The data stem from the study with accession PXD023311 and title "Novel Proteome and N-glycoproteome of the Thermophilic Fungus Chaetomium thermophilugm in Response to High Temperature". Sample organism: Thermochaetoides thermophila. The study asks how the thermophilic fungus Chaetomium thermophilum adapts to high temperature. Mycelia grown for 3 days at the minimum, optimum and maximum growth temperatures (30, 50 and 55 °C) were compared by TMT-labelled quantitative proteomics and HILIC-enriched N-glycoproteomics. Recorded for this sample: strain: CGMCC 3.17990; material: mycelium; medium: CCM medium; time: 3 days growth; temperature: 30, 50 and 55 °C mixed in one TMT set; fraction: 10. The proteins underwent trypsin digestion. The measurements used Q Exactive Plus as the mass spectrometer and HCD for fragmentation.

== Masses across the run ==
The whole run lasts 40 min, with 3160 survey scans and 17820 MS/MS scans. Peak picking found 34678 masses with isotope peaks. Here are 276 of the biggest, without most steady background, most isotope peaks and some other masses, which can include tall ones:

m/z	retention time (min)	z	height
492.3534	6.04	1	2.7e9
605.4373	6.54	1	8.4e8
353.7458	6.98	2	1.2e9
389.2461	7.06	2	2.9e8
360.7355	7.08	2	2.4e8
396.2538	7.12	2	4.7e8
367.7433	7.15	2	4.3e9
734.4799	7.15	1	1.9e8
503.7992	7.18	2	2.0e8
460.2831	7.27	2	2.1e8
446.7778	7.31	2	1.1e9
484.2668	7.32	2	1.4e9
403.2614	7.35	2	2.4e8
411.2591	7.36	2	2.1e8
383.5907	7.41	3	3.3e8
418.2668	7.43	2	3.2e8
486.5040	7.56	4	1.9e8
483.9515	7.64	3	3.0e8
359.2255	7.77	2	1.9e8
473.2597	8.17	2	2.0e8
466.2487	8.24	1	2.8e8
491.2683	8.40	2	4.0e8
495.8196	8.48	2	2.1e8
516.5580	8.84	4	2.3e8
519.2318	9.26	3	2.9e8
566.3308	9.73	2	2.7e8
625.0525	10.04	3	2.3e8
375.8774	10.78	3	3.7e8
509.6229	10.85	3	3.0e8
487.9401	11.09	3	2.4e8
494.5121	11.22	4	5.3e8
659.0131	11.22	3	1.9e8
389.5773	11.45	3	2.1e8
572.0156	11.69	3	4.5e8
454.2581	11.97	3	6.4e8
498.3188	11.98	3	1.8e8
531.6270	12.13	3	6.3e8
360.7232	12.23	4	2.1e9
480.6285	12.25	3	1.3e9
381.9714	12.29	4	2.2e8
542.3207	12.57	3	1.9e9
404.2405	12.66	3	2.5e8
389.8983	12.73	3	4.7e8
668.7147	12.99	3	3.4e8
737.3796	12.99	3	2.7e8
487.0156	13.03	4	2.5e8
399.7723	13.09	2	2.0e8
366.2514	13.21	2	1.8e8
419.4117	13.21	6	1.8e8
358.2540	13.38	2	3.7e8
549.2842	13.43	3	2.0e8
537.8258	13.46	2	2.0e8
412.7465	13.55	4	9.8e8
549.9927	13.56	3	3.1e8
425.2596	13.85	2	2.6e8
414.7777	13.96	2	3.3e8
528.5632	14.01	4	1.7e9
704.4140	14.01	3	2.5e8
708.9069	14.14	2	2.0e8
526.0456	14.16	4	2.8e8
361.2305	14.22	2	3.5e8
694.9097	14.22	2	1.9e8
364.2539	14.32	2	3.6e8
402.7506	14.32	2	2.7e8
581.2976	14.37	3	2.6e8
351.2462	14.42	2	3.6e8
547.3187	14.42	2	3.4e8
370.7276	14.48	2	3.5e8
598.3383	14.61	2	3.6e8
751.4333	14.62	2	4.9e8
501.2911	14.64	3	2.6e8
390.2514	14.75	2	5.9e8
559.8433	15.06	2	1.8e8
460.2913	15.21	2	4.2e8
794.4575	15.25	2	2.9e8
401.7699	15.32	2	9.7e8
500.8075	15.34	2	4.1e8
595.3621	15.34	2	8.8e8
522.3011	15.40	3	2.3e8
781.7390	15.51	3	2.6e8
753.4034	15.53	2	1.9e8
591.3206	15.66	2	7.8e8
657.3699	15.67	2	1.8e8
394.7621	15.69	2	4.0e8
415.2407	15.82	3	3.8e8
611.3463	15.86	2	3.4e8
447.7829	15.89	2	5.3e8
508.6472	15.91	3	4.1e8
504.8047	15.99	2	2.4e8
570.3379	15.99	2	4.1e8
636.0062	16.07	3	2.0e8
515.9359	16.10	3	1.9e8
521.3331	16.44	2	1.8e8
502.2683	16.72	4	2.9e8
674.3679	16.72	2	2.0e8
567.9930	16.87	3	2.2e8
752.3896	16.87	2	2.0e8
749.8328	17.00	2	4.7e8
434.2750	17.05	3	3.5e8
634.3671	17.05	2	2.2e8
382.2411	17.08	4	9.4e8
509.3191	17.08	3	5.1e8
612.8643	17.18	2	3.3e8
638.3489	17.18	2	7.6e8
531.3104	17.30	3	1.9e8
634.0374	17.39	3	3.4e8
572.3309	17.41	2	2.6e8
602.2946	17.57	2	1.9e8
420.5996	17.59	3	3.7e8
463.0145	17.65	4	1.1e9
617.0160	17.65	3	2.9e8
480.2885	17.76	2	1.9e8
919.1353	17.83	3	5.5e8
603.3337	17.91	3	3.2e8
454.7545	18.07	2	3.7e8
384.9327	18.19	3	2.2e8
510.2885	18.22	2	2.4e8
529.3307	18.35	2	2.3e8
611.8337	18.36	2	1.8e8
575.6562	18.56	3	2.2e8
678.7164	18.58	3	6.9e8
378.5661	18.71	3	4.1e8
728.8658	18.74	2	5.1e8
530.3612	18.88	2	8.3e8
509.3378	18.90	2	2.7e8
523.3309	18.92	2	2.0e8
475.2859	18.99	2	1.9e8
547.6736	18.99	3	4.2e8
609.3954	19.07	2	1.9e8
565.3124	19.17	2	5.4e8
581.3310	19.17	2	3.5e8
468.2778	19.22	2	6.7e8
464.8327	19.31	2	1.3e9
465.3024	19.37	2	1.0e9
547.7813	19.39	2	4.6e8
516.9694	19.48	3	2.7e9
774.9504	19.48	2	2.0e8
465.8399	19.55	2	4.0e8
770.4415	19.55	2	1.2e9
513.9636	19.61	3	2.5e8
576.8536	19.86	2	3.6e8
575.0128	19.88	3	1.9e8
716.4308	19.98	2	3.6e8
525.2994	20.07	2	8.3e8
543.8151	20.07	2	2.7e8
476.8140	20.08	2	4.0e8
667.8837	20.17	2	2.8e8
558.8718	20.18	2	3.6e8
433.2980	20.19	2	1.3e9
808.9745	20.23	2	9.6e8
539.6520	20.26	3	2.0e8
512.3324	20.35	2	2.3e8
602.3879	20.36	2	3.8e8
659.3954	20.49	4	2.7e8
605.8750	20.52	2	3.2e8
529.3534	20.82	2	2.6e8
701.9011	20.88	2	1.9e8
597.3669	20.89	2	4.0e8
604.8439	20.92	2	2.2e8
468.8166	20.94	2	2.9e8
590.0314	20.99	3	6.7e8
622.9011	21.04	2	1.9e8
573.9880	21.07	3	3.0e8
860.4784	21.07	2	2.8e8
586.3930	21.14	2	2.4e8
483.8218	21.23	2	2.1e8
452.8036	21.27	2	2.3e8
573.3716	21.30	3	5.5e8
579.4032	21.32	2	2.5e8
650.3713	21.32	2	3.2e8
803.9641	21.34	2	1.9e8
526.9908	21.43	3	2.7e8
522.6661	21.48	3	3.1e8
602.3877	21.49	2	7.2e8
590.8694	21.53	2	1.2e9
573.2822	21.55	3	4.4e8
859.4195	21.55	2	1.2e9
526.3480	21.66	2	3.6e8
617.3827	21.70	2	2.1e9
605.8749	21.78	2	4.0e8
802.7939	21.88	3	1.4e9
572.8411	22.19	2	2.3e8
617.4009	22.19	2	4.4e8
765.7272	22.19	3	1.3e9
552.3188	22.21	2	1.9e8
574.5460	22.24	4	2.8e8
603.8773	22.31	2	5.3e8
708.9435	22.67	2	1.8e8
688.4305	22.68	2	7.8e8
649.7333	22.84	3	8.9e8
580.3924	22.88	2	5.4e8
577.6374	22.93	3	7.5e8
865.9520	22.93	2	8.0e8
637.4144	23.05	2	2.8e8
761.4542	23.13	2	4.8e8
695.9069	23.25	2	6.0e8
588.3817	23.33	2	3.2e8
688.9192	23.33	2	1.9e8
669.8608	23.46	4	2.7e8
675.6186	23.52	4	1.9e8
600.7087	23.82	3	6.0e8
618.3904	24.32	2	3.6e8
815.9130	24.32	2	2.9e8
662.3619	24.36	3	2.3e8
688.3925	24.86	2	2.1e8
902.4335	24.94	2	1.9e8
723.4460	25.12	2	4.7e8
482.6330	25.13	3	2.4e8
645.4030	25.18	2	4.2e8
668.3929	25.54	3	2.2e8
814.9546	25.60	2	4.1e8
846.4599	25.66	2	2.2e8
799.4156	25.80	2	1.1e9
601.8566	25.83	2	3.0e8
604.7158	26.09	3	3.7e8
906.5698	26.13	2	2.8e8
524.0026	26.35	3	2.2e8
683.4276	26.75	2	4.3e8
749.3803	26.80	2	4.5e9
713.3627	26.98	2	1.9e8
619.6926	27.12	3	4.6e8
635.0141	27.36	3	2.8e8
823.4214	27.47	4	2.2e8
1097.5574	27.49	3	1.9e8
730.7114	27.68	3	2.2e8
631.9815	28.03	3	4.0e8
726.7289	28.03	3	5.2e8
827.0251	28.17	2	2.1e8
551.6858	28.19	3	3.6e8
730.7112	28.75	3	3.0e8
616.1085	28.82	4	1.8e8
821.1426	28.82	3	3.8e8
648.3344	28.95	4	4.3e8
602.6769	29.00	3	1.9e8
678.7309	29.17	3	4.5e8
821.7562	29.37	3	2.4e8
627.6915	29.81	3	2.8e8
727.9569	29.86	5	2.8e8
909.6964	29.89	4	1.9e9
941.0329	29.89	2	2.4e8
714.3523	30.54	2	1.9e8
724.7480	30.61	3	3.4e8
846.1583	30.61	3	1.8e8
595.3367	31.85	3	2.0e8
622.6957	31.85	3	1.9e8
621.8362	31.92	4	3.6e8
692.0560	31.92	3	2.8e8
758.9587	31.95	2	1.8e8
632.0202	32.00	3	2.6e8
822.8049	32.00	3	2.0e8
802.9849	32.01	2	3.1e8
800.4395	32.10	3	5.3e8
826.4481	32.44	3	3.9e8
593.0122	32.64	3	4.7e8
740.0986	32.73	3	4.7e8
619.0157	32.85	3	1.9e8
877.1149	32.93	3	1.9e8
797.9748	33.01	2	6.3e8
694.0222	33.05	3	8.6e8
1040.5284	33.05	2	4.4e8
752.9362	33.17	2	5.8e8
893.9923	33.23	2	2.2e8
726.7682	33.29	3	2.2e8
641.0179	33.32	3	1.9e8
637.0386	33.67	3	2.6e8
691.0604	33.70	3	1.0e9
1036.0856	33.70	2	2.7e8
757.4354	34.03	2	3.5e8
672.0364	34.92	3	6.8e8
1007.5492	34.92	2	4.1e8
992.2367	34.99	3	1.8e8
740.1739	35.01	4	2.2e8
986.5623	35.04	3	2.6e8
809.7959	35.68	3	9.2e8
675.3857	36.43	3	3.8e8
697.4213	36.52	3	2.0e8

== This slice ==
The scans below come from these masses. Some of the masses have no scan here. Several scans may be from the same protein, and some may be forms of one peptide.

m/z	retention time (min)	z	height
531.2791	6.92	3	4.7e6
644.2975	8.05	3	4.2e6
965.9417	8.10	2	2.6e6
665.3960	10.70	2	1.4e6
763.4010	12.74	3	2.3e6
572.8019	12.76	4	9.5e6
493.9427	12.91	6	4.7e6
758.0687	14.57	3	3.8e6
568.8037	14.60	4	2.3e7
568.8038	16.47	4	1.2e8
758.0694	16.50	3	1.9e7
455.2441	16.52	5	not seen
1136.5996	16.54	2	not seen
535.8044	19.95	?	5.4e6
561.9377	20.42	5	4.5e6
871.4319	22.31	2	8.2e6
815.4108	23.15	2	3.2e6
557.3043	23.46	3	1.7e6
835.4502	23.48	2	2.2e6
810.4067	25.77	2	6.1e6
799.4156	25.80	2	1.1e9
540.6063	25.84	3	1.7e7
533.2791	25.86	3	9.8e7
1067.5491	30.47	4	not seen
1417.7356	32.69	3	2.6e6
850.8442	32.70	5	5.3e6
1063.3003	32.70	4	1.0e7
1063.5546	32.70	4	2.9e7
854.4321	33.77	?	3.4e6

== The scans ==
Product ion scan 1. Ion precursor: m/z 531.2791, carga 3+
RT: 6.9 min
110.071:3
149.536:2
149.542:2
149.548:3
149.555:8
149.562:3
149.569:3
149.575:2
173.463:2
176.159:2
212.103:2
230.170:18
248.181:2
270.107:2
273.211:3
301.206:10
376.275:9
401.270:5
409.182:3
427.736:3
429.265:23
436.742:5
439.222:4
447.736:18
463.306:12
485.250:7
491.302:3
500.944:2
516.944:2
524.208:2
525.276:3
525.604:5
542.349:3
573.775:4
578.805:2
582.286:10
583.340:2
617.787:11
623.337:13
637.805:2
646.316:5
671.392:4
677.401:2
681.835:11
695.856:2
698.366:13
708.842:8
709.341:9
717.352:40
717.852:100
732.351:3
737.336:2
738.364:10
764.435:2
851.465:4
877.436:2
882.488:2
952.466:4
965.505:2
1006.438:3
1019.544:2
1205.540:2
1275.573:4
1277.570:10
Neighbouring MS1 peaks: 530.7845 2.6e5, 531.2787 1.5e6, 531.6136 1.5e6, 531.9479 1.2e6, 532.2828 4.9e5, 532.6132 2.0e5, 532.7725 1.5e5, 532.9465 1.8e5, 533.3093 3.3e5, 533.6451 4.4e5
Rank 1: [TMT6plex]-AQPGDRDC[Carbamidomethyl]SK[TMT6plex] (confidence 0.99)
From: lytic cellulose monooxygenase (C4-dehydrogenating) (CTHT_0022130, G0S408, Chaetomium thermophilum)
Labelled peaks:
ion	m/z
y1	376.275
y2	463.306
y3	623.337
y4	738.364
y5++	447.736
y8++	582.286
y9++	646.316
b1	301.206
b2	429.265
b4	583.340
b5	698.366
b6++	427.736
b7++	485.250
y5-NH3	877.436
y5-NH3++	439.222
y8-NH3++	573.775
y9-NH3++	637.805
b7-NH3	952.466
a1	273.211
a2	401.270
prec-H2O+++	525.276
prec-NH3+++	525.604
int(PGD)	270.107
intact tag	230.170

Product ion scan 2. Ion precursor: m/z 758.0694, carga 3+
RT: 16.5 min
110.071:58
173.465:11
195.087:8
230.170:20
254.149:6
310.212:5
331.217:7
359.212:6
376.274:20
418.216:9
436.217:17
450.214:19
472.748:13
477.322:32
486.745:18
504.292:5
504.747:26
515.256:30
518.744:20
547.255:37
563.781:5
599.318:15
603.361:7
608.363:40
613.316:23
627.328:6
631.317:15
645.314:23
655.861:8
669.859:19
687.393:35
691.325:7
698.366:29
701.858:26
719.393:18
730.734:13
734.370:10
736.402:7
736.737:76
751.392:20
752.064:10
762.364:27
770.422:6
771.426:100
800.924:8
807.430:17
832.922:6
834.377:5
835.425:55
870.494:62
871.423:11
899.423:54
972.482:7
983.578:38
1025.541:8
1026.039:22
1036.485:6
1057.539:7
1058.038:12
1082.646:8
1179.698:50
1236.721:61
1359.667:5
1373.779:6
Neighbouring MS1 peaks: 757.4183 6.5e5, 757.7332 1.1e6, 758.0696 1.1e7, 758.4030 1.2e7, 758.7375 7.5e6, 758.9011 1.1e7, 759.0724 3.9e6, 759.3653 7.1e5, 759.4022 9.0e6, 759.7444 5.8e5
Rank 1: [TMT6plex]-EAM[Oxidation]GGAHHGPVLVYMTK[TMT6plex] (confidence 0.99)
From: lytic cellulose monooxygenase (C4-dehydrogenating) (CTHT_0022130, G0S408, Chaetomium thermophilum)
Labelled peaks:
ion	m/z
y1	376.274
y2	477.322
y3	608.363
y4	771.426
y5	870.494
y6	983.578
y7	1082.646
y8	1179.698
y9	1236.721
y10	1373.779
y10++	687.393
b1	359.212
b5	691.325
b6	762.364
b7	899.423
b7++	450.214
b8	1036.485
b8++	518.744
b9++	547.255
b11++	645.314
b12++	701.858
b13++	751.392
b14++	832.922
b5-CH4SO	627.328
b6-CH4SO	698.366
b7-CH4SO	835.425
b8-CH4SO	972.482
a1	331.217
a6	734.370
a7	871.423
prec-CH4SO+++	736.737
prec-H2O+++	752.064
int(HG)	195.087
int(GPV)	254.149
int(PVL)	310.212
imm. H	110.071
intact tag	230.170

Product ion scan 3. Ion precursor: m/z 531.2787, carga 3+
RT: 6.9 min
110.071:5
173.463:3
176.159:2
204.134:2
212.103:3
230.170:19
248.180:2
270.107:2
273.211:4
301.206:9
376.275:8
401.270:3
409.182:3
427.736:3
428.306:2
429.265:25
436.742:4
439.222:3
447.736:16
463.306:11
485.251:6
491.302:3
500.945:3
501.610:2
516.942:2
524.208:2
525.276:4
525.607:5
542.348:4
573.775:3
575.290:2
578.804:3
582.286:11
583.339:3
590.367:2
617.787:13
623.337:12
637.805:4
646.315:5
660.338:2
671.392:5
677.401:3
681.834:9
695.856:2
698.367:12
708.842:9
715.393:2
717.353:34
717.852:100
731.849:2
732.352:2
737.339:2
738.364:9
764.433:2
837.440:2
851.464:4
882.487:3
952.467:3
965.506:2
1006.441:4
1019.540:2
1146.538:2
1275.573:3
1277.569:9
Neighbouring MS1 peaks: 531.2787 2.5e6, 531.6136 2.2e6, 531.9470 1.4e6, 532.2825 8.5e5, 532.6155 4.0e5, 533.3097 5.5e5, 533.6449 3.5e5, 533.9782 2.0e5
The same precursor as scan 1 and at about the same time. The peaks in common include that scan's b7++, y1, y2, y3, y4, y5++, y8++ and y9++.
Rank 1: [TMT6plex]-AQPGDRDC[Carbamidomethyl]SK[TMT6plex] (confidence 0.99)
From: lytic cellulose monooxygenase (C4-dehydrogenating) (CTHT_0022130, G0S408, Chaetomium thermophilum)
Labelled peaks:
ion	m/z
y1	376.275
y2	463.306
y3	623.337
y4	738.364
y5++	447.736
y8++	582.286
y9++	646.315
b1	301.206
b2	429.265
b4	583.339
b5	698.367
b6++	427.736
b7++	485.251
y5-NH3++	439.222
y8-NH3	1146.538
y8-NH3++	573.775
y9-NH3++	637.805
b6-NH3	837.440
b7-NH3	952.467
a1	273.211
a2	401.270
prec-H2O+++	525.276
prec-NH3+++	525.607
int(PGD)	270.107
intact tag	230.170

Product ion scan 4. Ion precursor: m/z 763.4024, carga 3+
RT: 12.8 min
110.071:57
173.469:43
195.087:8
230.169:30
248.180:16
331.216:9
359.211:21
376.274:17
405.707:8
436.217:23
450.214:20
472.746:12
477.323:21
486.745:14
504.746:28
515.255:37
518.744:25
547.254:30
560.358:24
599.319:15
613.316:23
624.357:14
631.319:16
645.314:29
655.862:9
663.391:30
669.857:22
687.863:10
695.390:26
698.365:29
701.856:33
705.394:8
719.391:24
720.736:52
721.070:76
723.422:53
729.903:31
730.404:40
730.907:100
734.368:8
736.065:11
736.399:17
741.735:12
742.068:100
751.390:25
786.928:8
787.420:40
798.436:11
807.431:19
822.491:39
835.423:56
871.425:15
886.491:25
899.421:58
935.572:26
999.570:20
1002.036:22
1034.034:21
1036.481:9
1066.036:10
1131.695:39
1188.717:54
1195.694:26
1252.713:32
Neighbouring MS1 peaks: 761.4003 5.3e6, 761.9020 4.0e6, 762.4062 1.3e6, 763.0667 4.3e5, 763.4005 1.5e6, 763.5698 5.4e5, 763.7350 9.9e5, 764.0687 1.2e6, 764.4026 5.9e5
Against scan 2, the neutral mass is about 16.00 Da heavier. The peaks in common include that scan's b8, b8++, b9++, b11++, b12++, b13++, y1 and y2. Shifted by that mass: that scan's y3 to 624.357, y4 to 787.420, y5 to 886.491, y6 to 999.570, y8 to 1195.694.
Rank 1: [TMT6plex]-EAM[Oxidation]GGAHHGPVLVYM[Oxidation]TK[TMT6plex] (confidence 0.99)
From: lytic cellulose monooxygenase (C4-dehydrogenating) (CTHT_0022130, G0S408, Chaetomium thermophilum)
Labelled peaks:
ion	m/z
y1	376.274
y2	477.323
y3	624.357
y4	787.420
y5	886.491
y6	999.570
y8	1195.694
y9	1252.713
y10++	695.390
b1	359.211
b7	899.421
b7++	450.214
b8	1036.481
b8++	518.744
b9++	547.254
b11++	645.314
b12++	701.856
b13++	751.390
y3-CH4SO	560.358
y4-CH4SO	723.422
y5-CH4SO	822.491
y6-CH4SO	935.572
y8-CH4SO	1131.695
y9-CH4SO	1188.717
y10-CH4SO++	663.391
b6-CH4SO	698.365
b7-CH4SO	835.423
a1	331.216
a7	871.425
prec-CH4SO+++	742.068
imm. H	110.071
intact tag	230.169

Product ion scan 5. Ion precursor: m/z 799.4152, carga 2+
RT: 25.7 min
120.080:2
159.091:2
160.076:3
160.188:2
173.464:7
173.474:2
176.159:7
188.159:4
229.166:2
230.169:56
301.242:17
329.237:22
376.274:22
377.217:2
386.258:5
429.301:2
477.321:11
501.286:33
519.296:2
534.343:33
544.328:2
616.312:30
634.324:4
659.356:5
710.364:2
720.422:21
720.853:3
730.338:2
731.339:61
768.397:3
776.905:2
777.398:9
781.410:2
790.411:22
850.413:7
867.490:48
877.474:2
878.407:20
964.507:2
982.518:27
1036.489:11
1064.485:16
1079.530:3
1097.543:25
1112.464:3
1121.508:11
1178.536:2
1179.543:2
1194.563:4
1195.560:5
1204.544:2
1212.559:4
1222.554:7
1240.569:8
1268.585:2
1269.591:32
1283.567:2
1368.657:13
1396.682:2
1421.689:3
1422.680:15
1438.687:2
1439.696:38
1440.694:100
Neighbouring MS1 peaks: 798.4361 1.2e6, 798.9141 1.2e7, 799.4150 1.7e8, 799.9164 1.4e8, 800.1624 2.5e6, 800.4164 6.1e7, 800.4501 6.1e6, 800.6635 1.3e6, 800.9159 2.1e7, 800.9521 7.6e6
Rank 1: [TMT6plex]-VGDDDFWGTK[TMT6plex] (confidence 0.99)
From: lytic cellulose monooxygenase (C4-dehydrogenating) (CTHT_0022130, G0S408, Chaetomium thermophilum)
Labelled peaks:
ion	m/z
y1	376.274
y2	477.321
y3	534.343
y4	720.422
y5	867.490
y6	982.518
y7	1097.543
y8	1212.559
y9	1269.591
b1	329.237
b2	386.258
b3	501.286
b4	616.312
b5	731.339
b6	878.407
b7	1064.485
b8	1121.508
b9	1222.554
y6-H2O	964.507
y7-H2O	1079.530
y8-H2O	1194.563
b9-H2O	1204.544
a1	301.242
a6	850.413
a7	1036.489
prec-H2O++	790.411
imm. F	120.080
imm. W	159.091
intact tag	230.169
y8-H2O isotope	1195.560

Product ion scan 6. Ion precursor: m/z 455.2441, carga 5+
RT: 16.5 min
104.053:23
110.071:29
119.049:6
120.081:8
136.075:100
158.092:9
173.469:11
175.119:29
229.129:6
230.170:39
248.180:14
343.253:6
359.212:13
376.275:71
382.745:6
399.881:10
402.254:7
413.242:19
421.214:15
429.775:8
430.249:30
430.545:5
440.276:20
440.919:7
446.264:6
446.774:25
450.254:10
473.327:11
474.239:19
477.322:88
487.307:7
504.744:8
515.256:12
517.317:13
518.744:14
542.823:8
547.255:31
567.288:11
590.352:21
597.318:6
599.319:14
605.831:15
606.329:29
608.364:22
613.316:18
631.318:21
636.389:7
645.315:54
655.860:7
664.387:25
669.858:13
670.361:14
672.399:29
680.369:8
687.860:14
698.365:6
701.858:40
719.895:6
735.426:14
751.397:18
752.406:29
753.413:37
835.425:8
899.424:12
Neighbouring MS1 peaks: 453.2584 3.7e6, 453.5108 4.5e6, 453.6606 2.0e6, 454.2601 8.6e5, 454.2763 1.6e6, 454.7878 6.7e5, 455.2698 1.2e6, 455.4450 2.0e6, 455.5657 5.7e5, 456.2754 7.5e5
Same neutral mass as scan 2, at another charge and at about the same time. Shared peaks include scan 2's b8++, b9++, b11++, b12++, b13++, y1, y2 and y3.
Rank 1: [TMT6plex]-EAM[Oxidation]GGAHHGPVLVYMTK[TMT6plex] (confidence 0.99)
From: lytic cellulose monooxygenase (C4-dehydrogenating) (CTHT_0022130, G0S408, Chaetomium thermophilum)
Labelled peaks:
ion	m/z
y1	376.275
y2	477.322
y3	608.364
y8++	590.352
b1	359.212
b2	430.249
b7	899.424
b8++	518.744
b9++	547.255
b11++	645.315
b11+++	430.545
b12++	701.858
b13++	751.397
y4-H2O	753.413
b6-CH4SO	698.365
b7-CH4SO	835.425
a2	402.254
imm. M	104.053
imm. H	110.071
imm. Y	136.075
intact tag	230.170

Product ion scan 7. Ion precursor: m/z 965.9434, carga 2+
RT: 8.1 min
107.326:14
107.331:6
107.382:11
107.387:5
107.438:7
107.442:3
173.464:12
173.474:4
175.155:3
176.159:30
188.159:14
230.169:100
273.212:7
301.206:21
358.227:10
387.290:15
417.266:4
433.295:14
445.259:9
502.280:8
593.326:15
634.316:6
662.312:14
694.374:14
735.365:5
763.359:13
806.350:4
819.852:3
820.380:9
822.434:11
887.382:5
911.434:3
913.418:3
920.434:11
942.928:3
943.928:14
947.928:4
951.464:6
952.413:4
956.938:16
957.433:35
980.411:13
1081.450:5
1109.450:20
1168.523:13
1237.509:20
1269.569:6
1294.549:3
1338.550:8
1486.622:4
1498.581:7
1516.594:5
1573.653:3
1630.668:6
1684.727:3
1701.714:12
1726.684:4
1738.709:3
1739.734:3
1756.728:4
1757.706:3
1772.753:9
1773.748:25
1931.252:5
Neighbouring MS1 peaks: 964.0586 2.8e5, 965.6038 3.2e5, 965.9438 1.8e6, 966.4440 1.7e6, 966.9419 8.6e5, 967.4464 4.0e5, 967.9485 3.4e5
Rank 1: no confident match

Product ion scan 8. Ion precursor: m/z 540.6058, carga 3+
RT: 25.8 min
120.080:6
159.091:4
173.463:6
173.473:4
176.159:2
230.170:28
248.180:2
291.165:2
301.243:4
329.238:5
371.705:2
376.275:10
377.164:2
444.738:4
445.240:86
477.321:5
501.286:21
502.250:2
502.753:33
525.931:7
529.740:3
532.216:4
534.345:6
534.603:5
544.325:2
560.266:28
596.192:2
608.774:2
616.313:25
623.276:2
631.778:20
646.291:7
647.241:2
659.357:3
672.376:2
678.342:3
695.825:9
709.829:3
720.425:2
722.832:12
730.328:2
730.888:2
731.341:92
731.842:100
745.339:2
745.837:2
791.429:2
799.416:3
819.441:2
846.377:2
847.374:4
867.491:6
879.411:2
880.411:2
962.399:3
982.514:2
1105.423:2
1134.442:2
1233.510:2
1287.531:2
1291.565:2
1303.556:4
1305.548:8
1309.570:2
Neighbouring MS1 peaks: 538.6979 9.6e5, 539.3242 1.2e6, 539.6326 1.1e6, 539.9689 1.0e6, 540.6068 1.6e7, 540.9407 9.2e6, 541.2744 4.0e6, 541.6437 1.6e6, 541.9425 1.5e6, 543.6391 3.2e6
Against scan 5, the neutral mass is about 21.98 Da heavier. Shared peaks include scan 5's b1, b3, b4, y1, y2, y3, y4 and y5. Moved by the same mass: that scan's y9 to 1291.565.
Rank 1: [TMT6plex]-VGDDDFWGTK[TMT6plex] + a sodium ion in place of a proton (+21.982 Da) (site open) (confidence 0.90)
From: lytic cellulose monooxygenase (C4-dehydrogenating) (CTHT_0022130, G0S408, Chaetomium thermophilum)
Labelled peaks:
ion	m/z
y1	376.275
y2	477.321
y3	534.345
y4	720.425
y5	867.491
y6++	502.753
y7++	560.266
y9	1291.565
y9++	646.291
b1	329.238
b3	501.286
b4	616.313
y8-H2O++	608.774
a1	301.243
prec-H2O+++	534.603
imm. F	120.080
imm. W	159.091
intact tag	230.170

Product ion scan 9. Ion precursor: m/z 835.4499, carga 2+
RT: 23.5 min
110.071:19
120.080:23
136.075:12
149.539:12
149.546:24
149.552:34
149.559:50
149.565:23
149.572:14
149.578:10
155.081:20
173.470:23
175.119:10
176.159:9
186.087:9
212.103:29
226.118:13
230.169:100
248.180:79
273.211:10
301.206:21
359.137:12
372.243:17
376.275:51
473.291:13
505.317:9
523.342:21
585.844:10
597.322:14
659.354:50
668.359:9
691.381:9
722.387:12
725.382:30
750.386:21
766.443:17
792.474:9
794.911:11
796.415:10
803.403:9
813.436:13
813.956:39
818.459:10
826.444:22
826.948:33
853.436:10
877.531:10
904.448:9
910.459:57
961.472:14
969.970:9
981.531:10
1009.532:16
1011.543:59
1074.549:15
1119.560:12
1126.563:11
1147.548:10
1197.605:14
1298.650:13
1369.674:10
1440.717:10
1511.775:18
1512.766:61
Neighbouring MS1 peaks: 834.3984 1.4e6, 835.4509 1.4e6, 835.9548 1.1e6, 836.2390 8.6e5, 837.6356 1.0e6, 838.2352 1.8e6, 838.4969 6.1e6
Rank 1: [TMT6plex]-AATADGSTGWFK[TMT6plex] (confidence 0.99)
From: lytic cellulose monooxygenase (C4-dehydrogenating) (CTHT_0022130, G0S408, Chaetomium thermophilum)
Labelled peaks:
ion	m/z
y1	376.275
y2	523.342
y4	766.443
y7	1011.543
y8	1126.563
y9	1197.605
y10	1298.650
y11	1369.674
b1	301.206
b2	372.243
b3	473.291
b5	659.354
b7	803.403
b8	904.448
b9	961.472
b10	1147.548
a1	273.211
a10	1119.560
prec-H2O++	826.444
imm. F	120.080
intact tag	230.169
prec-H2O++ isotope	826.948

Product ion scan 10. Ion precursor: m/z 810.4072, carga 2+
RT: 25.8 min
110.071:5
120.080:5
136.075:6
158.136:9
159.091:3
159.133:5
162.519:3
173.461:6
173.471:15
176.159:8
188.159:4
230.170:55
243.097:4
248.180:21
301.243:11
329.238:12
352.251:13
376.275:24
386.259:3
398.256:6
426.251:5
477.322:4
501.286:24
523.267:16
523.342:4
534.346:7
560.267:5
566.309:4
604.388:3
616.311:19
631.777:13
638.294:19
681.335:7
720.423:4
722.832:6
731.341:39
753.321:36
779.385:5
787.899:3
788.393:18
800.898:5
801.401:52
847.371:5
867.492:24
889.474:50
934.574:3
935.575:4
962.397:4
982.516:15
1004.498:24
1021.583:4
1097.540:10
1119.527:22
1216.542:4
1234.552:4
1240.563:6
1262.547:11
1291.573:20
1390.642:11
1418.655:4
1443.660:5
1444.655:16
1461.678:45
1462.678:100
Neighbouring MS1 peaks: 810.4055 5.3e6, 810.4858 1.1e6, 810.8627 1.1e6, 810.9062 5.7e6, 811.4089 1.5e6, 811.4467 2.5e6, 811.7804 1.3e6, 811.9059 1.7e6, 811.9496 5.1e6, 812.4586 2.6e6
The same neutral mass as scan 8, in a different charge state and at about the same time. Shared peaks include that scan's b4, y1, y2, y3, y4, y5, y7++ and y9.
Rank 1: [TMT6plex]-VGDDDFWGTK[TMT6plex] plus a sodium ion in place of a proton (+21.982 Da), site not determined (confidence 0.90)
From: lytic cellulose monooxygenase (C4-dehydrogenating) (CTHT_0022130, G0S408, Chaetomium thermophilum)
Labelled peaks:
ion	m/z
y1	376.275
y2	477.322
y3	534.346
y4	720.423
y5	867.492
y6	1004.498
y7	1119.527
y7++	560.267
y8	1234.552
y9	1291.573
b1	329.238
b2	386.259
b3	501.286
b4	616.311
b5	753.321
y8-H2O	1216.542
a1	301.243
prec-H2O++	801.401
imm. F	120.080
imm. W	159.091
intact tag	230.170

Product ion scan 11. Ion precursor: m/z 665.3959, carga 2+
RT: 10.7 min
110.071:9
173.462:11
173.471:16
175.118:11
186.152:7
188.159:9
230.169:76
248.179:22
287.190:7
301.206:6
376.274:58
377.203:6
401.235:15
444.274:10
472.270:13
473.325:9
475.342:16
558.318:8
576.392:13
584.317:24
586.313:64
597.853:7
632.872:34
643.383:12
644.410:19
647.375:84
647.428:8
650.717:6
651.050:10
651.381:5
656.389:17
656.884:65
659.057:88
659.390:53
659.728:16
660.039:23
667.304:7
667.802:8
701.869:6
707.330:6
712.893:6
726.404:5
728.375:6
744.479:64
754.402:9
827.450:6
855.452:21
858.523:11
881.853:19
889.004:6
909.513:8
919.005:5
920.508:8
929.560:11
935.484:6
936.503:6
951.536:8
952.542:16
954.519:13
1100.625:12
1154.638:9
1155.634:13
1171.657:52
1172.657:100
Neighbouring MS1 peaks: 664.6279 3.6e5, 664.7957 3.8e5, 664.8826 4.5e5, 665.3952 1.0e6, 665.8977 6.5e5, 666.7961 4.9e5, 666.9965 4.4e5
Rank 1: [TMT6plex]-GNANPATVK[TMT6plex] (confidence 0.99)
From: lytic cellulose monooxygenase (C4-dehydrogenating) (CTHT_0022130, G0S408, Chaetomium thermophilum)
Labelled peaks:
ion	m/z
y1	376.274
y2	475.342
y3	576.392
y4	647.428
y5	744.479
y6	858.523
y7	929.560
b1	287.190
b2	401.235
b3	472.270
b4	586.313
b6	754.402
b7	855.452
b8	954.519
b8-H2O	936.503
a3	444.274
a4	558.318
a6	726.404
a7	827.450
prec-H2O++	656.389
prec-NH3++	656.884
intact tag	230.169

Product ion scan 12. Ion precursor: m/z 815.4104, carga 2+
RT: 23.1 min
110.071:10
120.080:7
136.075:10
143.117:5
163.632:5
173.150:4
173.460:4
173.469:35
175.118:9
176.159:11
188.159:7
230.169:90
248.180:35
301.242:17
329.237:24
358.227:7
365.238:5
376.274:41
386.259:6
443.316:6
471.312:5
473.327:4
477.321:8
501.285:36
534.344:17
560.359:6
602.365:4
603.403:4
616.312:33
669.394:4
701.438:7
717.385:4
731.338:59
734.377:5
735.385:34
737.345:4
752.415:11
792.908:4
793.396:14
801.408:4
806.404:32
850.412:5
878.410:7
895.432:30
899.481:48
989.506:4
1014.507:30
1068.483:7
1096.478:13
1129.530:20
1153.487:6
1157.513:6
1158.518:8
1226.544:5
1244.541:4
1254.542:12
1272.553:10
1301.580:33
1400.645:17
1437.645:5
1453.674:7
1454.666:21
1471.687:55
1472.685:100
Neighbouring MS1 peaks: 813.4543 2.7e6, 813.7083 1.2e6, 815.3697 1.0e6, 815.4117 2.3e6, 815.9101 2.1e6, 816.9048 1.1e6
Relative to scan 5, this peptide measures about 31.99 Da heavier. The peaks in common include scan 5's b2, b3, b4, b5, b6, y1, y2 and y3. Moved by the same mass: scan 5's b7 to 1096.478, b8 to 1153.487, b9 to 1254.542, y4 to 752.415, y5 to 899.481.
Rank 1: [TMT6plex]-VGDDDFW[Dioxidation]GTK[TMT6plex] (confidence 0.90)
From: lytic cellulose monooxygenase (C4-dehydrogenating) (CTHT_0022130, G0S408, Chaetomium thermophilum)
Labelled peaks:
ion	m/z
y1	376.274
y2	477.321
y3	534.344
y4	752.415
y5	899.481
y6	1014.507
y7	1129.530
y9	1301.580
b1	329.237
b2	386.259
b3	501.285
b4	616.312
b5	731.338
b6	878.410
b7	1096.478
b8	1153.487
b9	1254.542
y4-NH3	735.385
y8-H2O	1226.544
a1	301.242
a6	850.412
a7	1068.483
prec-H2O++	806.404
imm. F	120.080
intact tag	230.169

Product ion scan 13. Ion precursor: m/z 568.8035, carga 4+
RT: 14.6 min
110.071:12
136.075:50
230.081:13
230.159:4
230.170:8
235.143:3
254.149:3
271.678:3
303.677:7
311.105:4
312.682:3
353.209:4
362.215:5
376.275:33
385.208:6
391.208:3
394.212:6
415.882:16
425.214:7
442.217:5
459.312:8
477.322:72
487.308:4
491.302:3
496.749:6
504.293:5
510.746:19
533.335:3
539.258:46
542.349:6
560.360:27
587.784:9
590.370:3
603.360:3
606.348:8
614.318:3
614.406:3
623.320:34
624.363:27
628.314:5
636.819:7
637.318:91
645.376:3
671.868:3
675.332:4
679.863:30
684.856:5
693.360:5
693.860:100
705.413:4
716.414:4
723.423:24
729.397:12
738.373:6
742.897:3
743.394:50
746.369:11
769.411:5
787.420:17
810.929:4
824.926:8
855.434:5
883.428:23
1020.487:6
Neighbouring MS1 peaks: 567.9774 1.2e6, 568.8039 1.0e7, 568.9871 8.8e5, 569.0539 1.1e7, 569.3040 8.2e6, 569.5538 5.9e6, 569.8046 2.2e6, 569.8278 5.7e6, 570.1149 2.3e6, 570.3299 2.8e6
Relative to scan 4, this peptide measures about 16.00 Da lighter. Shared peaks include that scan's y1, y2, y3 and y4. Moved by the same mass, divided by the ion's charge: scan 4's b7 to 883.428, b7++ to 442.217, b8 to 1020.487, b8++ to 510.746, b9++ to 539.258.
Rank 1: [TMT6plex]-EAMGGAHHGPVLVYM[Oxidation]TK[TMT6plex] (confidence 0.99)
From: lytic cellulose monooxygenase (C4-dehydrogenating) (CTHT_0022130, G0S408, Chaetomium thermophilum)
Labelled peaks:
ion	m/z
y1	376.275
y2	477.322
y3	624.363
y3++	312.682
y4	787.420
y4++	394.212
b5	675.332
b6	746.369
b7	883.428
b7++	442.217
b8	1020.487
b8++	510.746
b9++	539.258
b10++	587.784
b11++	637.318
b11+++	425.214
b12++	693.860
b13++	743.394
b14++	824.926
y2-H2O	459.312
y2-H2O++	230.159
y3-CH4SO	560.360
y3-H2O	606.348
y3-H2O++	303.677
y4-CH4SO	723.423
y4-H2O	769.411
y4-CH4SO++	362.215
y4-H2O++	385.208
b11-H2O++	628.314
b12-H2O++	684.856
a7	855.434
int(GPV)	254.149
int(YM[Oxidation])	311.105
int(HGPV)	391.208
imm. H	110.071
imm. Y	136.075
intact tag	230.170

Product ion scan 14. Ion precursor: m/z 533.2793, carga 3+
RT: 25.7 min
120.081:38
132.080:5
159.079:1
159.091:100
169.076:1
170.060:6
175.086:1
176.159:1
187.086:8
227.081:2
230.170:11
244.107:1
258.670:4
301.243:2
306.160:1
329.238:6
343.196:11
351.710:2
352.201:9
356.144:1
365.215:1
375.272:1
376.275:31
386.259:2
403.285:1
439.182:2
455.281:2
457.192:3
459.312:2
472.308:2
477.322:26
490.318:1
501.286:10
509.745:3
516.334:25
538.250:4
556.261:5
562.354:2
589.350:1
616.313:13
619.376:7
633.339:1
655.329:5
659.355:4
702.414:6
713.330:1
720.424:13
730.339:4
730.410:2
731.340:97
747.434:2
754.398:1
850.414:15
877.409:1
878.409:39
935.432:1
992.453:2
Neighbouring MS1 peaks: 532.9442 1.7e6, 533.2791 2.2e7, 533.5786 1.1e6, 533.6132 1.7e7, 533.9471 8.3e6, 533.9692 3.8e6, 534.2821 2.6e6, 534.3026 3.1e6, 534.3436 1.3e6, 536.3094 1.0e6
The same neutral mass as scan 5, in a different charge state and at about the same time. Shared peaks include scan 5's b2, b3, b4, b5, b6, y1, y2 and y4.
Rank 1: [TMT6plex]-VGDDDFWGTK[TMT6plex] (confidence 0.99)
From: lytic cellulose monooxygenase (C4-dehydrogenating) (CTHT_0022130, G0S408, Chaetomium thermophilum)
Labelled peaks:
ion	m/z
y1	376.275
y2	477.322
y4	720.424
b1	329.238
b2	386.259
b3	501.286
b4	616.313
b5	731.340
b6	878.409
y2-H2O	459.312
y3-H2O	516.334
y3-H2O++	258.670
y4-H2O	702.414
y4-H2O++	351.710
y4-NH3++	352.201
b5-H2O	713.330
a1	301.243
a6	850.414
int(WG)	244.107
imm. F	120.081
imm. W	159.091
intact tag	230.170

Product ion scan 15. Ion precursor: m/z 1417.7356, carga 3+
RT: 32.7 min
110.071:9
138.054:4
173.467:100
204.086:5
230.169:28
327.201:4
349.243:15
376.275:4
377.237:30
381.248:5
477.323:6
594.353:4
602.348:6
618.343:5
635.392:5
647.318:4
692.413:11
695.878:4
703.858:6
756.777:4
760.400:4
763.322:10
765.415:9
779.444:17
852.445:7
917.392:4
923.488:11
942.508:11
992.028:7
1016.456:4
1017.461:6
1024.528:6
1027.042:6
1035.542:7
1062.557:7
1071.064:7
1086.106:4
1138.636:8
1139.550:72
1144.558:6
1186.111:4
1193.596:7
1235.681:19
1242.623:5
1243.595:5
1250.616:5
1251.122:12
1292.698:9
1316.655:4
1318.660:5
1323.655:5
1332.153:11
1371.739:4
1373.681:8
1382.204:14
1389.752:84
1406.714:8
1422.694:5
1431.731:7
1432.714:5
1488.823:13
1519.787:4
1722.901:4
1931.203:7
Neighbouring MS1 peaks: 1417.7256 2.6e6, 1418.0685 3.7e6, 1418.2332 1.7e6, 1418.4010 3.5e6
Rank 1: [TMT6plex]-FPGAYSATDPGILVNIHSAMNNYVVPGPPVYSGGTTK[TMT6plex] selected as M+1 (confidence 0.90); alternatively [TMT6plex]-FPGAYSATDPGILVNIHSAMNN[Deamidated]YVVPGPPVYSGGTTK[TMT6plex] (confidence 0.05)
A deamidated peptide is hard to tell from a heavier isotope of the unmodified one.
From: lytic cellulose monooxygenase (C4-dehydrogenating) (CTHT_0022130, G0S408, Chaetomium thermophilum)
Labelled peaks under the best match:
ion	m/z
y1	376.275
y2	477.323
y4	635.392
y5	692.413
y6	779.444
y7	942.508
y9	1138.636
y10	1235.681
y10++	618.343
y11	1292.698
y12	1389.752
y13	1488.823
b1	377.237
b4	602.348
b5	765.415
b6	852.445
b7	923.488
b8	1024.528
b9	1139.550
b12	1406.714
b13	1519.787
b17++	992.028
b18++	1035.542
b19++	1071.064
b21++	1193.596
b22++	1250.616
b23++	1332.153
y12-H2O	1371.739
b18-NH3++	1027.042
b19-NH3++	1062.557
b23-NH3++	1323.655
a1	349.243
int(LVN)	327.201
int(PGIL)	381.248
imm. H	110.071
intact tag	230.169
b22++ isotope	1251.122

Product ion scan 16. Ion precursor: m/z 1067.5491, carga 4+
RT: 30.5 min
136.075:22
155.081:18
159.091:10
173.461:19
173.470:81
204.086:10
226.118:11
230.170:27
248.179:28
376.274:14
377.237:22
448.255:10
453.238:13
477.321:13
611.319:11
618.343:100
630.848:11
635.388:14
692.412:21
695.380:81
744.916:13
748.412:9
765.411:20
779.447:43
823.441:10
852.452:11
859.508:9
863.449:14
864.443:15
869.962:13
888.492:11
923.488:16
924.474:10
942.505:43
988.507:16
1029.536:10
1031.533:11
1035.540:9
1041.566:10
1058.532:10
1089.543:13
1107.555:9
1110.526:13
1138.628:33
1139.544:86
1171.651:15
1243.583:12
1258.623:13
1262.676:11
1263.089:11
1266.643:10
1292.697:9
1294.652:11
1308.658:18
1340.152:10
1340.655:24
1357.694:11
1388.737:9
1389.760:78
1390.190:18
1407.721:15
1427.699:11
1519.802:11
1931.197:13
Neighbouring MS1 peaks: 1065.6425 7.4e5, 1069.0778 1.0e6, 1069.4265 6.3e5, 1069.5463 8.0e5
Rank 1: [TMT6plex]-FPGAYSATDPGILVNIHSAM[Oxidation]NNYVVPGPPVYSGGTTK[TMT6plex] selected as M+1 (confidence 0.60); alternatively [TMT6plex]-FPGAYSATDPGILVNIHSAM[Oxidation]N[Deamidated]NYVVPGPPVYSGGTTK[TMT6plex] (confidence 0.10); alternatively [TMT6plex]-FPGAYSATDPGILVNIHSAM[Oxidation]NN[Deamidated]YVVPGPPVYSGGTTK[TMT6plex] (confidence 0.10); alternatively another sequence or form (confidence 0.20)
From: lytic cellulose monooxygenase (C4-dehydrogenating) (CTHT_0022130, G0S408, Chaetomium thermophilum), if the peptide is right
Labelled peaks under the best match:
ion	m/z
y1	376.274
y2	477.321
y4	635.388
y5	692.412
y6	779.447
y7	942.505
y8	1041.566
y9	1138.628
y10++	618.343
y11	1292.697
y12	1389.760
y12++	695.380
y13++	744.916
b1	377.237
b5	765.411
b6	852.452
b7	923.488
b9	1139.544
b13	1519.802
b18++	1035.540
b22++	1258.623
b23++	1340.152
int(PG)	155.081
int(PGA)	226.118
int(PGPPV)	448.255
int(PGPPVY)	611.319
imm. Y	136.075
intact tag	230.170
b23++ isotope	1340.655

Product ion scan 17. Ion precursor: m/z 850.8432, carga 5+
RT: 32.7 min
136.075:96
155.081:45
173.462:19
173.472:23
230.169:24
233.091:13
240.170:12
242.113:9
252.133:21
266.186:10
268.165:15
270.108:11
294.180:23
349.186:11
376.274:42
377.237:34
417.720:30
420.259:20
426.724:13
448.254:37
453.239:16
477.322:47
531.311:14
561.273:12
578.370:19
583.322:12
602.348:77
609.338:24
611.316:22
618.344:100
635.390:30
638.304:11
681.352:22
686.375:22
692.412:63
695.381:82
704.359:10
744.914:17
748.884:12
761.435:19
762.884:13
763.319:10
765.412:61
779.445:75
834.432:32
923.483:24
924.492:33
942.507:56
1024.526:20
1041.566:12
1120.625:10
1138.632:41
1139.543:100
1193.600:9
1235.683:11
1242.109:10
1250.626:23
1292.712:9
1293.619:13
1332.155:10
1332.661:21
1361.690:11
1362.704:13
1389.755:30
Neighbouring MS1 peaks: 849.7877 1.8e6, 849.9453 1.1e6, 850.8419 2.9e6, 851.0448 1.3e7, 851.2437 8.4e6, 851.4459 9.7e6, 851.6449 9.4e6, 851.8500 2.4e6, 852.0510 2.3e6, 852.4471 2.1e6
Rank 1: [TMT6plex]-FPGAYSATDPGILVNIHSAMNNYVVPGPPVYSGGTTK[TMT6plex] (confidence 0.99)
From: lytic cellulose monooxygenase (C4-dehydrogenating) (CTHT_0022130, G0S408, Chaetomium thermophilum)
Labelled peaks:
ion	m/z
y1	376.274
y2	477.322
y3	578.370
y4	635.390
y5	692.412
y6	779.445
y7	942.507
y8	1041.566
y9	1138.632
y10	1235.683
y10++	618.344
y11	1292.712
y12	1389.755
y12++	695.381
y13++	744.914
b1	377.237
b3	531.311
b4	602.348
b5	765.412
b7	923.483
b8	1024.526
b11	1293.619
b21++	1193.600
b22++	1250.626
b23++	1332.155
y6-H2O	761.435
y7-H2O	924.492
y9-H2O	1120.625
y10-H2O++	609.338
y12-H2O++	686.375
b6-H2O	834.432
b22-NH3++	1242.109
int(PG)	155.081
int(PGP)	252.133
int(PGI)	268.165
int(DPG)	270.108
int(PPV)	294.180
int(PGPP)	349.186
int(PGPPV)	448.254
int(PGPPVY)	611.316
imm. Y	136.075
intact tag	230.169
b23++ isotope	1332.661

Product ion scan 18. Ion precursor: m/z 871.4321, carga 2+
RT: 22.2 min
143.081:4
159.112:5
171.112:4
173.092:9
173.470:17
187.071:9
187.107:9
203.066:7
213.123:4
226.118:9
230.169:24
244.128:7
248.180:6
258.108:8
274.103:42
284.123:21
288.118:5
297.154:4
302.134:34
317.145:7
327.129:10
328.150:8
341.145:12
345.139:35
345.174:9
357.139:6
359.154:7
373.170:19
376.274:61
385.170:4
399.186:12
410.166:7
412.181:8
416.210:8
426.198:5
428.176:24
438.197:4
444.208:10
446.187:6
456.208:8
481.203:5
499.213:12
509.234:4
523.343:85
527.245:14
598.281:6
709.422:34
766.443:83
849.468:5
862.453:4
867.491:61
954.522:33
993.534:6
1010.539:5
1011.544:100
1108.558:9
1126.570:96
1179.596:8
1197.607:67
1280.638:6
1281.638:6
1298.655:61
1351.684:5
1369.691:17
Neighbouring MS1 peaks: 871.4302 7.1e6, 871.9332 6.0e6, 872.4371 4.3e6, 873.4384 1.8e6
Against scan 9, this peptide measures about 71.96 Da heavier. Shared peaks include scan 9's y1, y2, y4, y7, y8, y9, y10 and y11. Shifted by that mass: that scan's b1 to 373.170 (b4 here), b2 to 444.208 (b5 here).
Rank 1: VSDAATADGSTGWFK[TMT6plex] (confidence 0.99)
From: lytic cellulose monooxygenase (C4-dehydrogenating) (CTHT_0022130, G0S408, Chaetomium thermophilum)
Labelled peaks:
ion	m/z
y1	376.274
y2	523.343
y3	709.422
y4	766.443
y5	867.491
y6	954.522
y7	1011.544
y8	1126.570
y9	1197.607
y10	1298.655
y11	1369.691
b2	187.107
b3	302.134
b4	373.170
b5	444.208
y7-H2O	993.534
y8-H2O	1108.558
y9-H2O	1179.596
y10-H2O	1280.638
y10-NH3	1281.638
y11-H2O	1351.684
b3-H2O	284.123
b5-H2O	426.198
b6-H2O	527.245
b7-H2O	598.281
a2	159.112
a4	345.174
a5	416.210
int(AA)	143.081
int(AT)	173.092
int(DA)	187.071
int(SD)	203.066
int(AAT-H2O)	226.118
int(AAT)	244.128
int(DAA)	258.108
int(SDA)	274.103
int(TAD)	288.118
int(SDAA)	345.139
int(DAAT)	359.154
intact tag	230.169

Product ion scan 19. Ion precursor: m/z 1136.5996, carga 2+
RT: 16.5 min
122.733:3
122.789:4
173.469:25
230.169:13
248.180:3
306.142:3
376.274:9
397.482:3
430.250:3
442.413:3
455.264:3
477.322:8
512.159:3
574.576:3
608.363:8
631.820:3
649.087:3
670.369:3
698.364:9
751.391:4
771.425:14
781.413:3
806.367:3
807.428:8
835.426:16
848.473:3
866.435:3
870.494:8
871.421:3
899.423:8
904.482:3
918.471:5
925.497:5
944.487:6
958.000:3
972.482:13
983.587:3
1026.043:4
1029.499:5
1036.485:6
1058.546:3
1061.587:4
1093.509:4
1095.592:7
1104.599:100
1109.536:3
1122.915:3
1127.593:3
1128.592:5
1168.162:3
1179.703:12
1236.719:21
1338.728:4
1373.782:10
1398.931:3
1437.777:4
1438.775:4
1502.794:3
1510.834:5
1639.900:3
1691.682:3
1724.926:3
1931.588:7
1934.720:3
The same neutral mass as scan 6, at another charge and at about the same time. The peaks in common include that scan's b2, b7, b13++, y1, y2 and y3.
Rank 1: [TMT6plex]-EAM[Oxidation]GGAHHGPVLVYMTK[TMT6plex] (confidence 0.99)
From: lytic cellulose monooxygenase (C4-dehydrogenating) (CTHT_0022130, G0S408, Chaetomium thermophilum)
Labelled peaks:
ion	m/z
y1	376.274
y2	477.322
y3	608.363
y4	771.425
y5	870.494
y6	983.587
y8	1179.703
y9	1236.719
y10	1373.782
y11	1510.834
y14++	848.473
b2	430.250
b7	899.423
b8	1036.485
b9	1093.509
b13++	751.391
b6-CH4SO	698.364
b7-CH4SO	835.426
b8-CH4SO	972.482
b9-CH4SO	1029.499
b13-CH4SO	1437.777
prec-CH4SO++	1104.599
prec-H2O++	1127.593
intact tag	230.169
b13-CH4SO isotope	1438.775

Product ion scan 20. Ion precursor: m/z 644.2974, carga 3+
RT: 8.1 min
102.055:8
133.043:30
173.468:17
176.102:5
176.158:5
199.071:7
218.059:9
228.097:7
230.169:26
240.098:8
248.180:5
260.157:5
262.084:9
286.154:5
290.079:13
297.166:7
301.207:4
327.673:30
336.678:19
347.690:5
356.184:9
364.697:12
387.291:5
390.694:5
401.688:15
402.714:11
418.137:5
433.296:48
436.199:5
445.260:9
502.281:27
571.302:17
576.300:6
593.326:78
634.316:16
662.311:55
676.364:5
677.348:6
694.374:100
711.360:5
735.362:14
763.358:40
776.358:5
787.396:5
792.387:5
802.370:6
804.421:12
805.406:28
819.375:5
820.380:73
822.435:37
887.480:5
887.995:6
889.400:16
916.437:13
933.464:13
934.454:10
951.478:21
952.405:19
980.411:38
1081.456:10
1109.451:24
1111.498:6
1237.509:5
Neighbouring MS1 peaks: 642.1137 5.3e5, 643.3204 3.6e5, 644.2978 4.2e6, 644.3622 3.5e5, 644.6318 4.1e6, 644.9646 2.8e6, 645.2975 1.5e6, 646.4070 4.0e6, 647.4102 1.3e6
Rank 1: no reliable match

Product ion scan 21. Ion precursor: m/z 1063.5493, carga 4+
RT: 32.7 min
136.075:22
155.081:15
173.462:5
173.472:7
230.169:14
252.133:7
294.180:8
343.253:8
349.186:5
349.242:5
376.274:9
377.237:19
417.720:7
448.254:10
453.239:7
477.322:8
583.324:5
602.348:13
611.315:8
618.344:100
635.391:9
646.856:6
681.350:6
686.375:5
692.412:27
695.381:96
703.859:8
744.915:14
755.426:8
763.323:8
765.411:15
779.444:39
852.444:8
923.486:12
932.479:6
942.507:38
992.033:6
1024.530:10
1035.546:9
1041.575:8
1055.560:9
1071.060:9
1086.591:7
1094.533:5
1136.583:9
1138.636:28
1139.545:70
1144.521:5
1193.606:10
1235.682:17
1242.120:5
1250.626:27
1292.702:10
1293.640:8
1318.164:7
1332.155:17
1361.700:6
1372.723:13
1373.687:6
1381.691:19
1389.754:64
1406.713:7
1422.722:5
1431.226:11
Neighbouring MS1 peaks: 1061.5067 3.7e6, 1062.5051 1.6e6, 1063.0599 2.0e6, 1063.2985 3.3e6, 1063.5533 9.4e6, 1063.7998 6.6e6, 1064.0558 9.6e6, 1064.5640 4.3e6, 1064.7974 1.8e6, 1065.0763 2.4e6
Rank 1: [TMT6plex]-FPGAYSATDPGILVNIHSAMNNYVVPGPPVYSGGTTK[TMT6plex] selected as M+1 (confidence 0.99)
From: lytic cellulose monooxygenase (C4-dehydrogenating) (CTHT_0022130, G0S408, Chaetomium thermophilum)
Labelled peaks:
ion	m/z
y1	376.274
y2	477.322
y4	635.391
y5	692.412
y6	779.444
y7	942.507
y8	1041.575
y9	1138.636
y10	1235.682
y10++	618.344
y11	1292.702
y11++	646.856
y12	1389.754
y12++	695.381
y13++	744.915
b1	377.237
b4	602.348
b5	765.411
b6	852.444
b7	923.486
b8	1024.530
b9	1139.545
b11	1293.640
b12	1406.713
b17++	992.033
b18++	1035.546
b19++	1071.060
b20++	1136.583
b21++	1193.606
b22++	1250.626
b23++	1332.155
b24++	1381.691
b25++	1431.226
y12-NH3	1372.723
y12-H2O++	686.375
b22-NH3++	1242.120
a1	349.242
int(PG)	155.081
int(PGP)	252.133
int(PPV)	294.180
int(PGPP)	349.186
int(PGPPV)	448.254
int(PGPPVY)	611.315
imm. Y	136.075
intact tag	230.169

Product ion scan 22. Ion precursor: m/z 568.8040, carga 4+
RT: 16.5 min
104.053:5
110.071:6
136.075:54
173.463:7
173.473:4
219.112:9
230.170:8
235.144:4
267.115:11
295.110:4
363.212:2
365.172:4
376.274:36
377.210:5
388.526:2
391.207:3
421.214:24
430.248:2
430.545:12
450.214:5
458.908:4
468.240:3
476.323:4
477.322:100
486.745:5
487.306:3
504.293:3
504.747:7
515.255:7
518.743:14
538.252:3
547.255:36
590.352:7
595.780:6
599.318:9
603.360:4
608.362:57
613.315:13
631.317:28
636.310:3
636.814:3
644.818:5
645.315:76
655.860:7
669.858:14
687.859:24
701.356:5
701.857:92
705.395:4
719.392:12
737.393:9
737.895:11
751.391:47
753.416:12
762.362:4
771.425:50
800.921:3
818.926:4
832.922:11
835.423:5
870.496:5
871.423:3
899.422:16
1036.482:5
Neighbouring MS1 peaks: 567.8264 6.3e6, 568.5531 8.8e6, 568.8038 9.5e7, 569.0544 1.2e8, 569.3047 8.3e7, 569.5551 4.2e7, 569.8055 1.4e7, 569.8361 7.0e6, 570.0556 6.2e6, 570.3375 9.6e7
Same neutral mass as scan 2, at another charge and at about the same time. Recurring here: scan 2's b12++, b13++, b14++, y1, y2, y3, y4 and y5.
Rank 1: [TMT6plex]-EAM[Oxidation]GGAHHGPVLVYMTK[TMT6plex] (confidence 0.99)
From: lytic cellulose monooxygenase (C4-dehydrogenating) (CTHT_0022130, G0S408, Chaetomium thermophilum)
Labelled peaks:
ion	m/z
y1	376.274
y2	477.322
y3	608.362
y4	771.425
y5	870.496
y8++	590.352
b2	430.248
b6	762.362
b7	899.422
b7++	450.214
b8	1036.482
b8++	518.743
b9++	547.255
b9+++	365.172
b10++	595.780
b11++	645.315
b11+++	430.545
b12++	701.857
b12+++	468.240
b13++	751.391
b14++	832.922
y4-H2O	753.416
y4-H2O++	377.210
b7-CH4SO	835.423
b9-H2O++	538.252
b11-H2O++	636.310
a7	871.423
int(YM-CO)	267.115
int(YM)	295.110
int(HGPV)	391.207
imm. M	104.053
imm. H	110.071
imm. Y	136.075
intact tag	230.170
b11-H2O++ isotope	636.814

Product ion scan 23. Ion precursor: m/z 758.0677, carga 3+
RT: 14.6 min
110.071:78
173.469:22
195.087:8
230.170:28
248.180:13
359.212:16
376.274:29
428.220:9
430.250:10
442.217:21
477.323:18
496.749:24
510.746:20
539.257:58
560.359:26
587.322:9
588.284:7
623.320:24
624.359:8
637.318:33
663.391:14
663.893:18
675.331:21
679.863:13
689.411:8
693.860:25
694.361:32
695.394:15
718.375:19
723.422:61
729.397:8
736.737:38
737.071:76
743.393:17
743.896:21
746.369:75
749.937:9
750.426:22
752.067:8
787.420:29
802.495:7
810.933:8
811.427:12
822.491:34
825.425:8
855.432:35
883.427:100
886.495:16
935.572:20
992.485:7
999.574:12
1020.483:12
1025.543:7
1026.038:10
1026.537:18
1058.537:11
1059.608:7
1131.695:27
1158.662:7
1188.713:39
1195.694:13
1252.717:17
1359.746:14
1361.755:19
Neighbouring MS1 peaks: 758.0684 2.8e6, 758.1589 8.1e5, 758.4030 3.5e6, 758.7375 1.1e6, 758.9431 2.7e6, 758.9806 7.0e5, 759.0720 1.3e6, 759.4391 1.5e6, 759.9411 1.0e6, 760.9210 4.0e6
Same neutral mass as scan 6, at another charge, but 2 min earlier. A modification may sit on another residue here, which would move the fragments between the two sites. The peaks in common include that scan's b1, b2, y1 and y2.
Rank 1: [TMT6plex]-EAMGGAHHGPVLVYM[Oxidation]TK[TMT6plex] (confidence 0.99)
From: lytic cellulose monooxygenase (C4-dehydrogenating) (CTHT_0022130, G0S408, Chaetomium thermophilum)
Labelled peaks:
ion	m/z
y1	376.274
y2	477.323
y3	624.359
y4	787.420
y5	886.495
y6	999.574
y8	1195.694
y9	1252.717
y10++	695.394
b1	359.212
b2	430.250
b5	675.331
b6	746.369
b7	883.427
b7++	442.217
b8	1020.483
b8++	510.746
b9++	539.257
b11++	637.318
b12++	693.860
b13++	743.393
y3-CH4SO	560.359
y4-CH4SO	723.422
y5-CH4SO	822.491
y6-CH4SO	935.572
y8-CH4SO	1131.695
y9-CH4SO	1188.713
y10-CH4SO++	663.391
a6	718.375
a7	855.432
a8	992.485
prec-CH4SO+++	736.737
prec-H2O+++	752.067
int(HG)	195.087
imm. H	110.071
intact tag	230.170
y10-CH4SO++ isotope	663.893
b12++ isotope	694.361
prec-CH4SO+++ isotope	737.071
b13++ isotope	743.896

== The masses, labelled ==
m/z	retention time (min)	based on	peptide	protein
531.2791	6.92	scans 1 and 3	[TMT6plex]-AQPGDRDC[Carbamidomethyl]SK[TMT6plex]	lytic cellulose monooxygenase (C4-dehydrogenating) (G0S408)
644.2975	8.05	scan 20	unassigned	-
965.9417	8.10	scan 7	unassigned	-
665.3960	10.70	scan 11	[TMT6plex]-GNANPATVK[TMT6plex]	lytic cellulose monooxygenase (C4-dehydrogenating) (G0S408)
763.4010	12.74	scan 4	[TMT6plex]-EAM[Oxidation]GGAHHGPVLVYM[Oxidation]TK[TMT6plex]	lytic cellulose monooxygenase (C4-dehydrogenating) (G0S408)
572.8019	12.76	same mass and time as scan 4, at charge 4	[TMT6plex]-EAM[Oxidation]GGAHHGPVLVYM[Oxidation]TK[TMT6plex]	lytic cellulose monooxygenase (C4-dehydrogenating) (G0S408)
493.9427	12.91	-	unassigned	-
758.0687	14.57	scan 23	[TMT6plex]-EAMGGAHHGPVLVYM[Oxidation]TK[TMT6plex]	lytic cellulose monooxygenase (C4-dehydrogenating) (G0S408)
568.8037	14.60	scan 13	[TMT6plex]-EAMGGAHHGPVLVYM[Oxidation]TK[TMT6plex]	lytic cellulose monooxygenase (C4-dehydrogenating) (G0S408)
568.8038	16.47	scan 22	[TMT6plex]-EAM[Oxidation]GGAHHGPVLVYMTK[TMT6plex]	lytic cellulose monooxygenase (C4-dehydrogenating) (G0S408)
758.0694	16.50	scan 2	[TMT6plex]-EAM[Oxidation]GGAHHGPVLVYMTK[TMT6plex]	lytic cellulose monooxygenase (C4-dehydrogenating) (G0S408)
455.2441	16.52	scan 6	[TMT6plex]-EAM[Oxidation]GGAHHGPVLVYMTK[TMT6plex]	lytic cellulose monooxygenase (C4-dehydrogenating) (G0S408)
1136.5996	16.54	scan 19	[TMT6plex]-EAM[Oxidation]GGAHHGPVLVYMTK[TMT6plex]	lytic cellulose monooxygenase (C4-dehydrogenating) (G0S408)
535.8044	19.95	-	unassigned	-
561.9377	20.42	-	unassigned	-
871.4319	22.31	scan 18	VSDAATADGSTGWFK[TMT6plex]	lytic cellulose monooxygenase (C4-dehydrogenating) (G0S408)
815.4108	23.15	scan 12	[TMT6plex]-VGDDDFW[Dioxidation]GTK[TMT6plex]	lytic cellulose monooxygenase (C4-dehydrogenating) (G0S408)
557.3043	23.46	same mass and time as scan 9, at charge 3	[TMT6plex]-AATADGSTGWFK[TMT6plex]	lytic cellulose monooxygenase (C4-dehydrogenating) (G0S408)
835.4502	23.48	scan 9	[TMT6plex]-AATADGSTGWFK[TMT6plex]	lytic cellulose monooxygenase (C4-dehydrogenating) (G0S408)
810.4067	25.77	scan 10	[TMT6plex]-VGDDDFWGTK[TMT6plex], carrying a sodium ion in place of a proton (+21.982 Da) at an undetermined site	lytic cellulose monooxygenase (C4-dehydrogenating) (G0S408)
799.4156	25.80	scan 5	[TMT6plex]-VGDDDFWGTK[TMT6plex]	lytic cellulose monooxygenase (C4-dehydrogenating) (G0S408)
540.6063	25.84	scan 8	[TMT6plex]-VGDDDFWGTK[TMT6plex] plus a sodium ion in place of a proton (+21.982 Da), site not determined	lytic cellulose monooxygenase (C4-dehydrogenating) (G0S408)
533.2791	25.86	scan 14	[TMT6plex]-VGDDDFWGTK[TMT6plex]	lytic cellulose monooxygenase (C4-dehydrogenating) (G0S408)
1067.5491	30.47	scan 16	[TMT6plex]-FPGAYSATDPGILVNIHSAM[Oxidation]NNYVVPGPPVYSGGTTK[TMT6plex] selected as M+1 (uncertain)	lytic cellulose monooxygenase (C4-dehydrogenating) (G0S408), if the peptide is right
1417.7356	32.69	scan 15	[TMT6plex]-FPGAYSATDPGILVNIHSAMNNYVVPGPPVYSGGTTK[TMT6plex] selected as M+1	lytic cellulose monooxygenase (C4-dehydrogenating) (G0S408)
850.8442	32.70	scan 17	[TMT6plex]-FPGAYSATDPGILVNIHSAMNNYVVPGPPVYSGGTTK[TMT6plex]	lytic cellulose monooxygenase (C4-dehydrogenating) (G0S408)
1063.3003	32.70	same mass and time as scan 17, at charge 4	[TMT6plex]-FPGAYSATDPGILVNIHSAMNNYVVPGPPVYSGGTTK[TMT6plex]	lytic cellulose monooxygenase (C4-dehydrogenating) (G0S408)
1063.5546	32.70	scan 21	[TMT6plex]-FPGAYSATDPGILVNIHSAMNNYVVPGPPVYSGGTTK[TMT6plex] selected as M+1	lytic cellulose monooxygenase (C4-dehydrogenating) (G0S408)
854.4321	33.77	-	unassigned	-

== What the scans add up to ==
- Scans 1, 2, 3, 4, 5, 6, 8, 9, 10, 11, 12, 13, 14, 15, 17, 18, 19, 21, 22 and 23: 7 peptides of lytic cellulose monooxygenase (C4-dehydrogenating) (CTHT_0022130, G0S408, Chaetomium thermophilum). These scans cover residues 82-123, 137-146 and 201-246 of its 322 residues. Scan 16 may belong here too.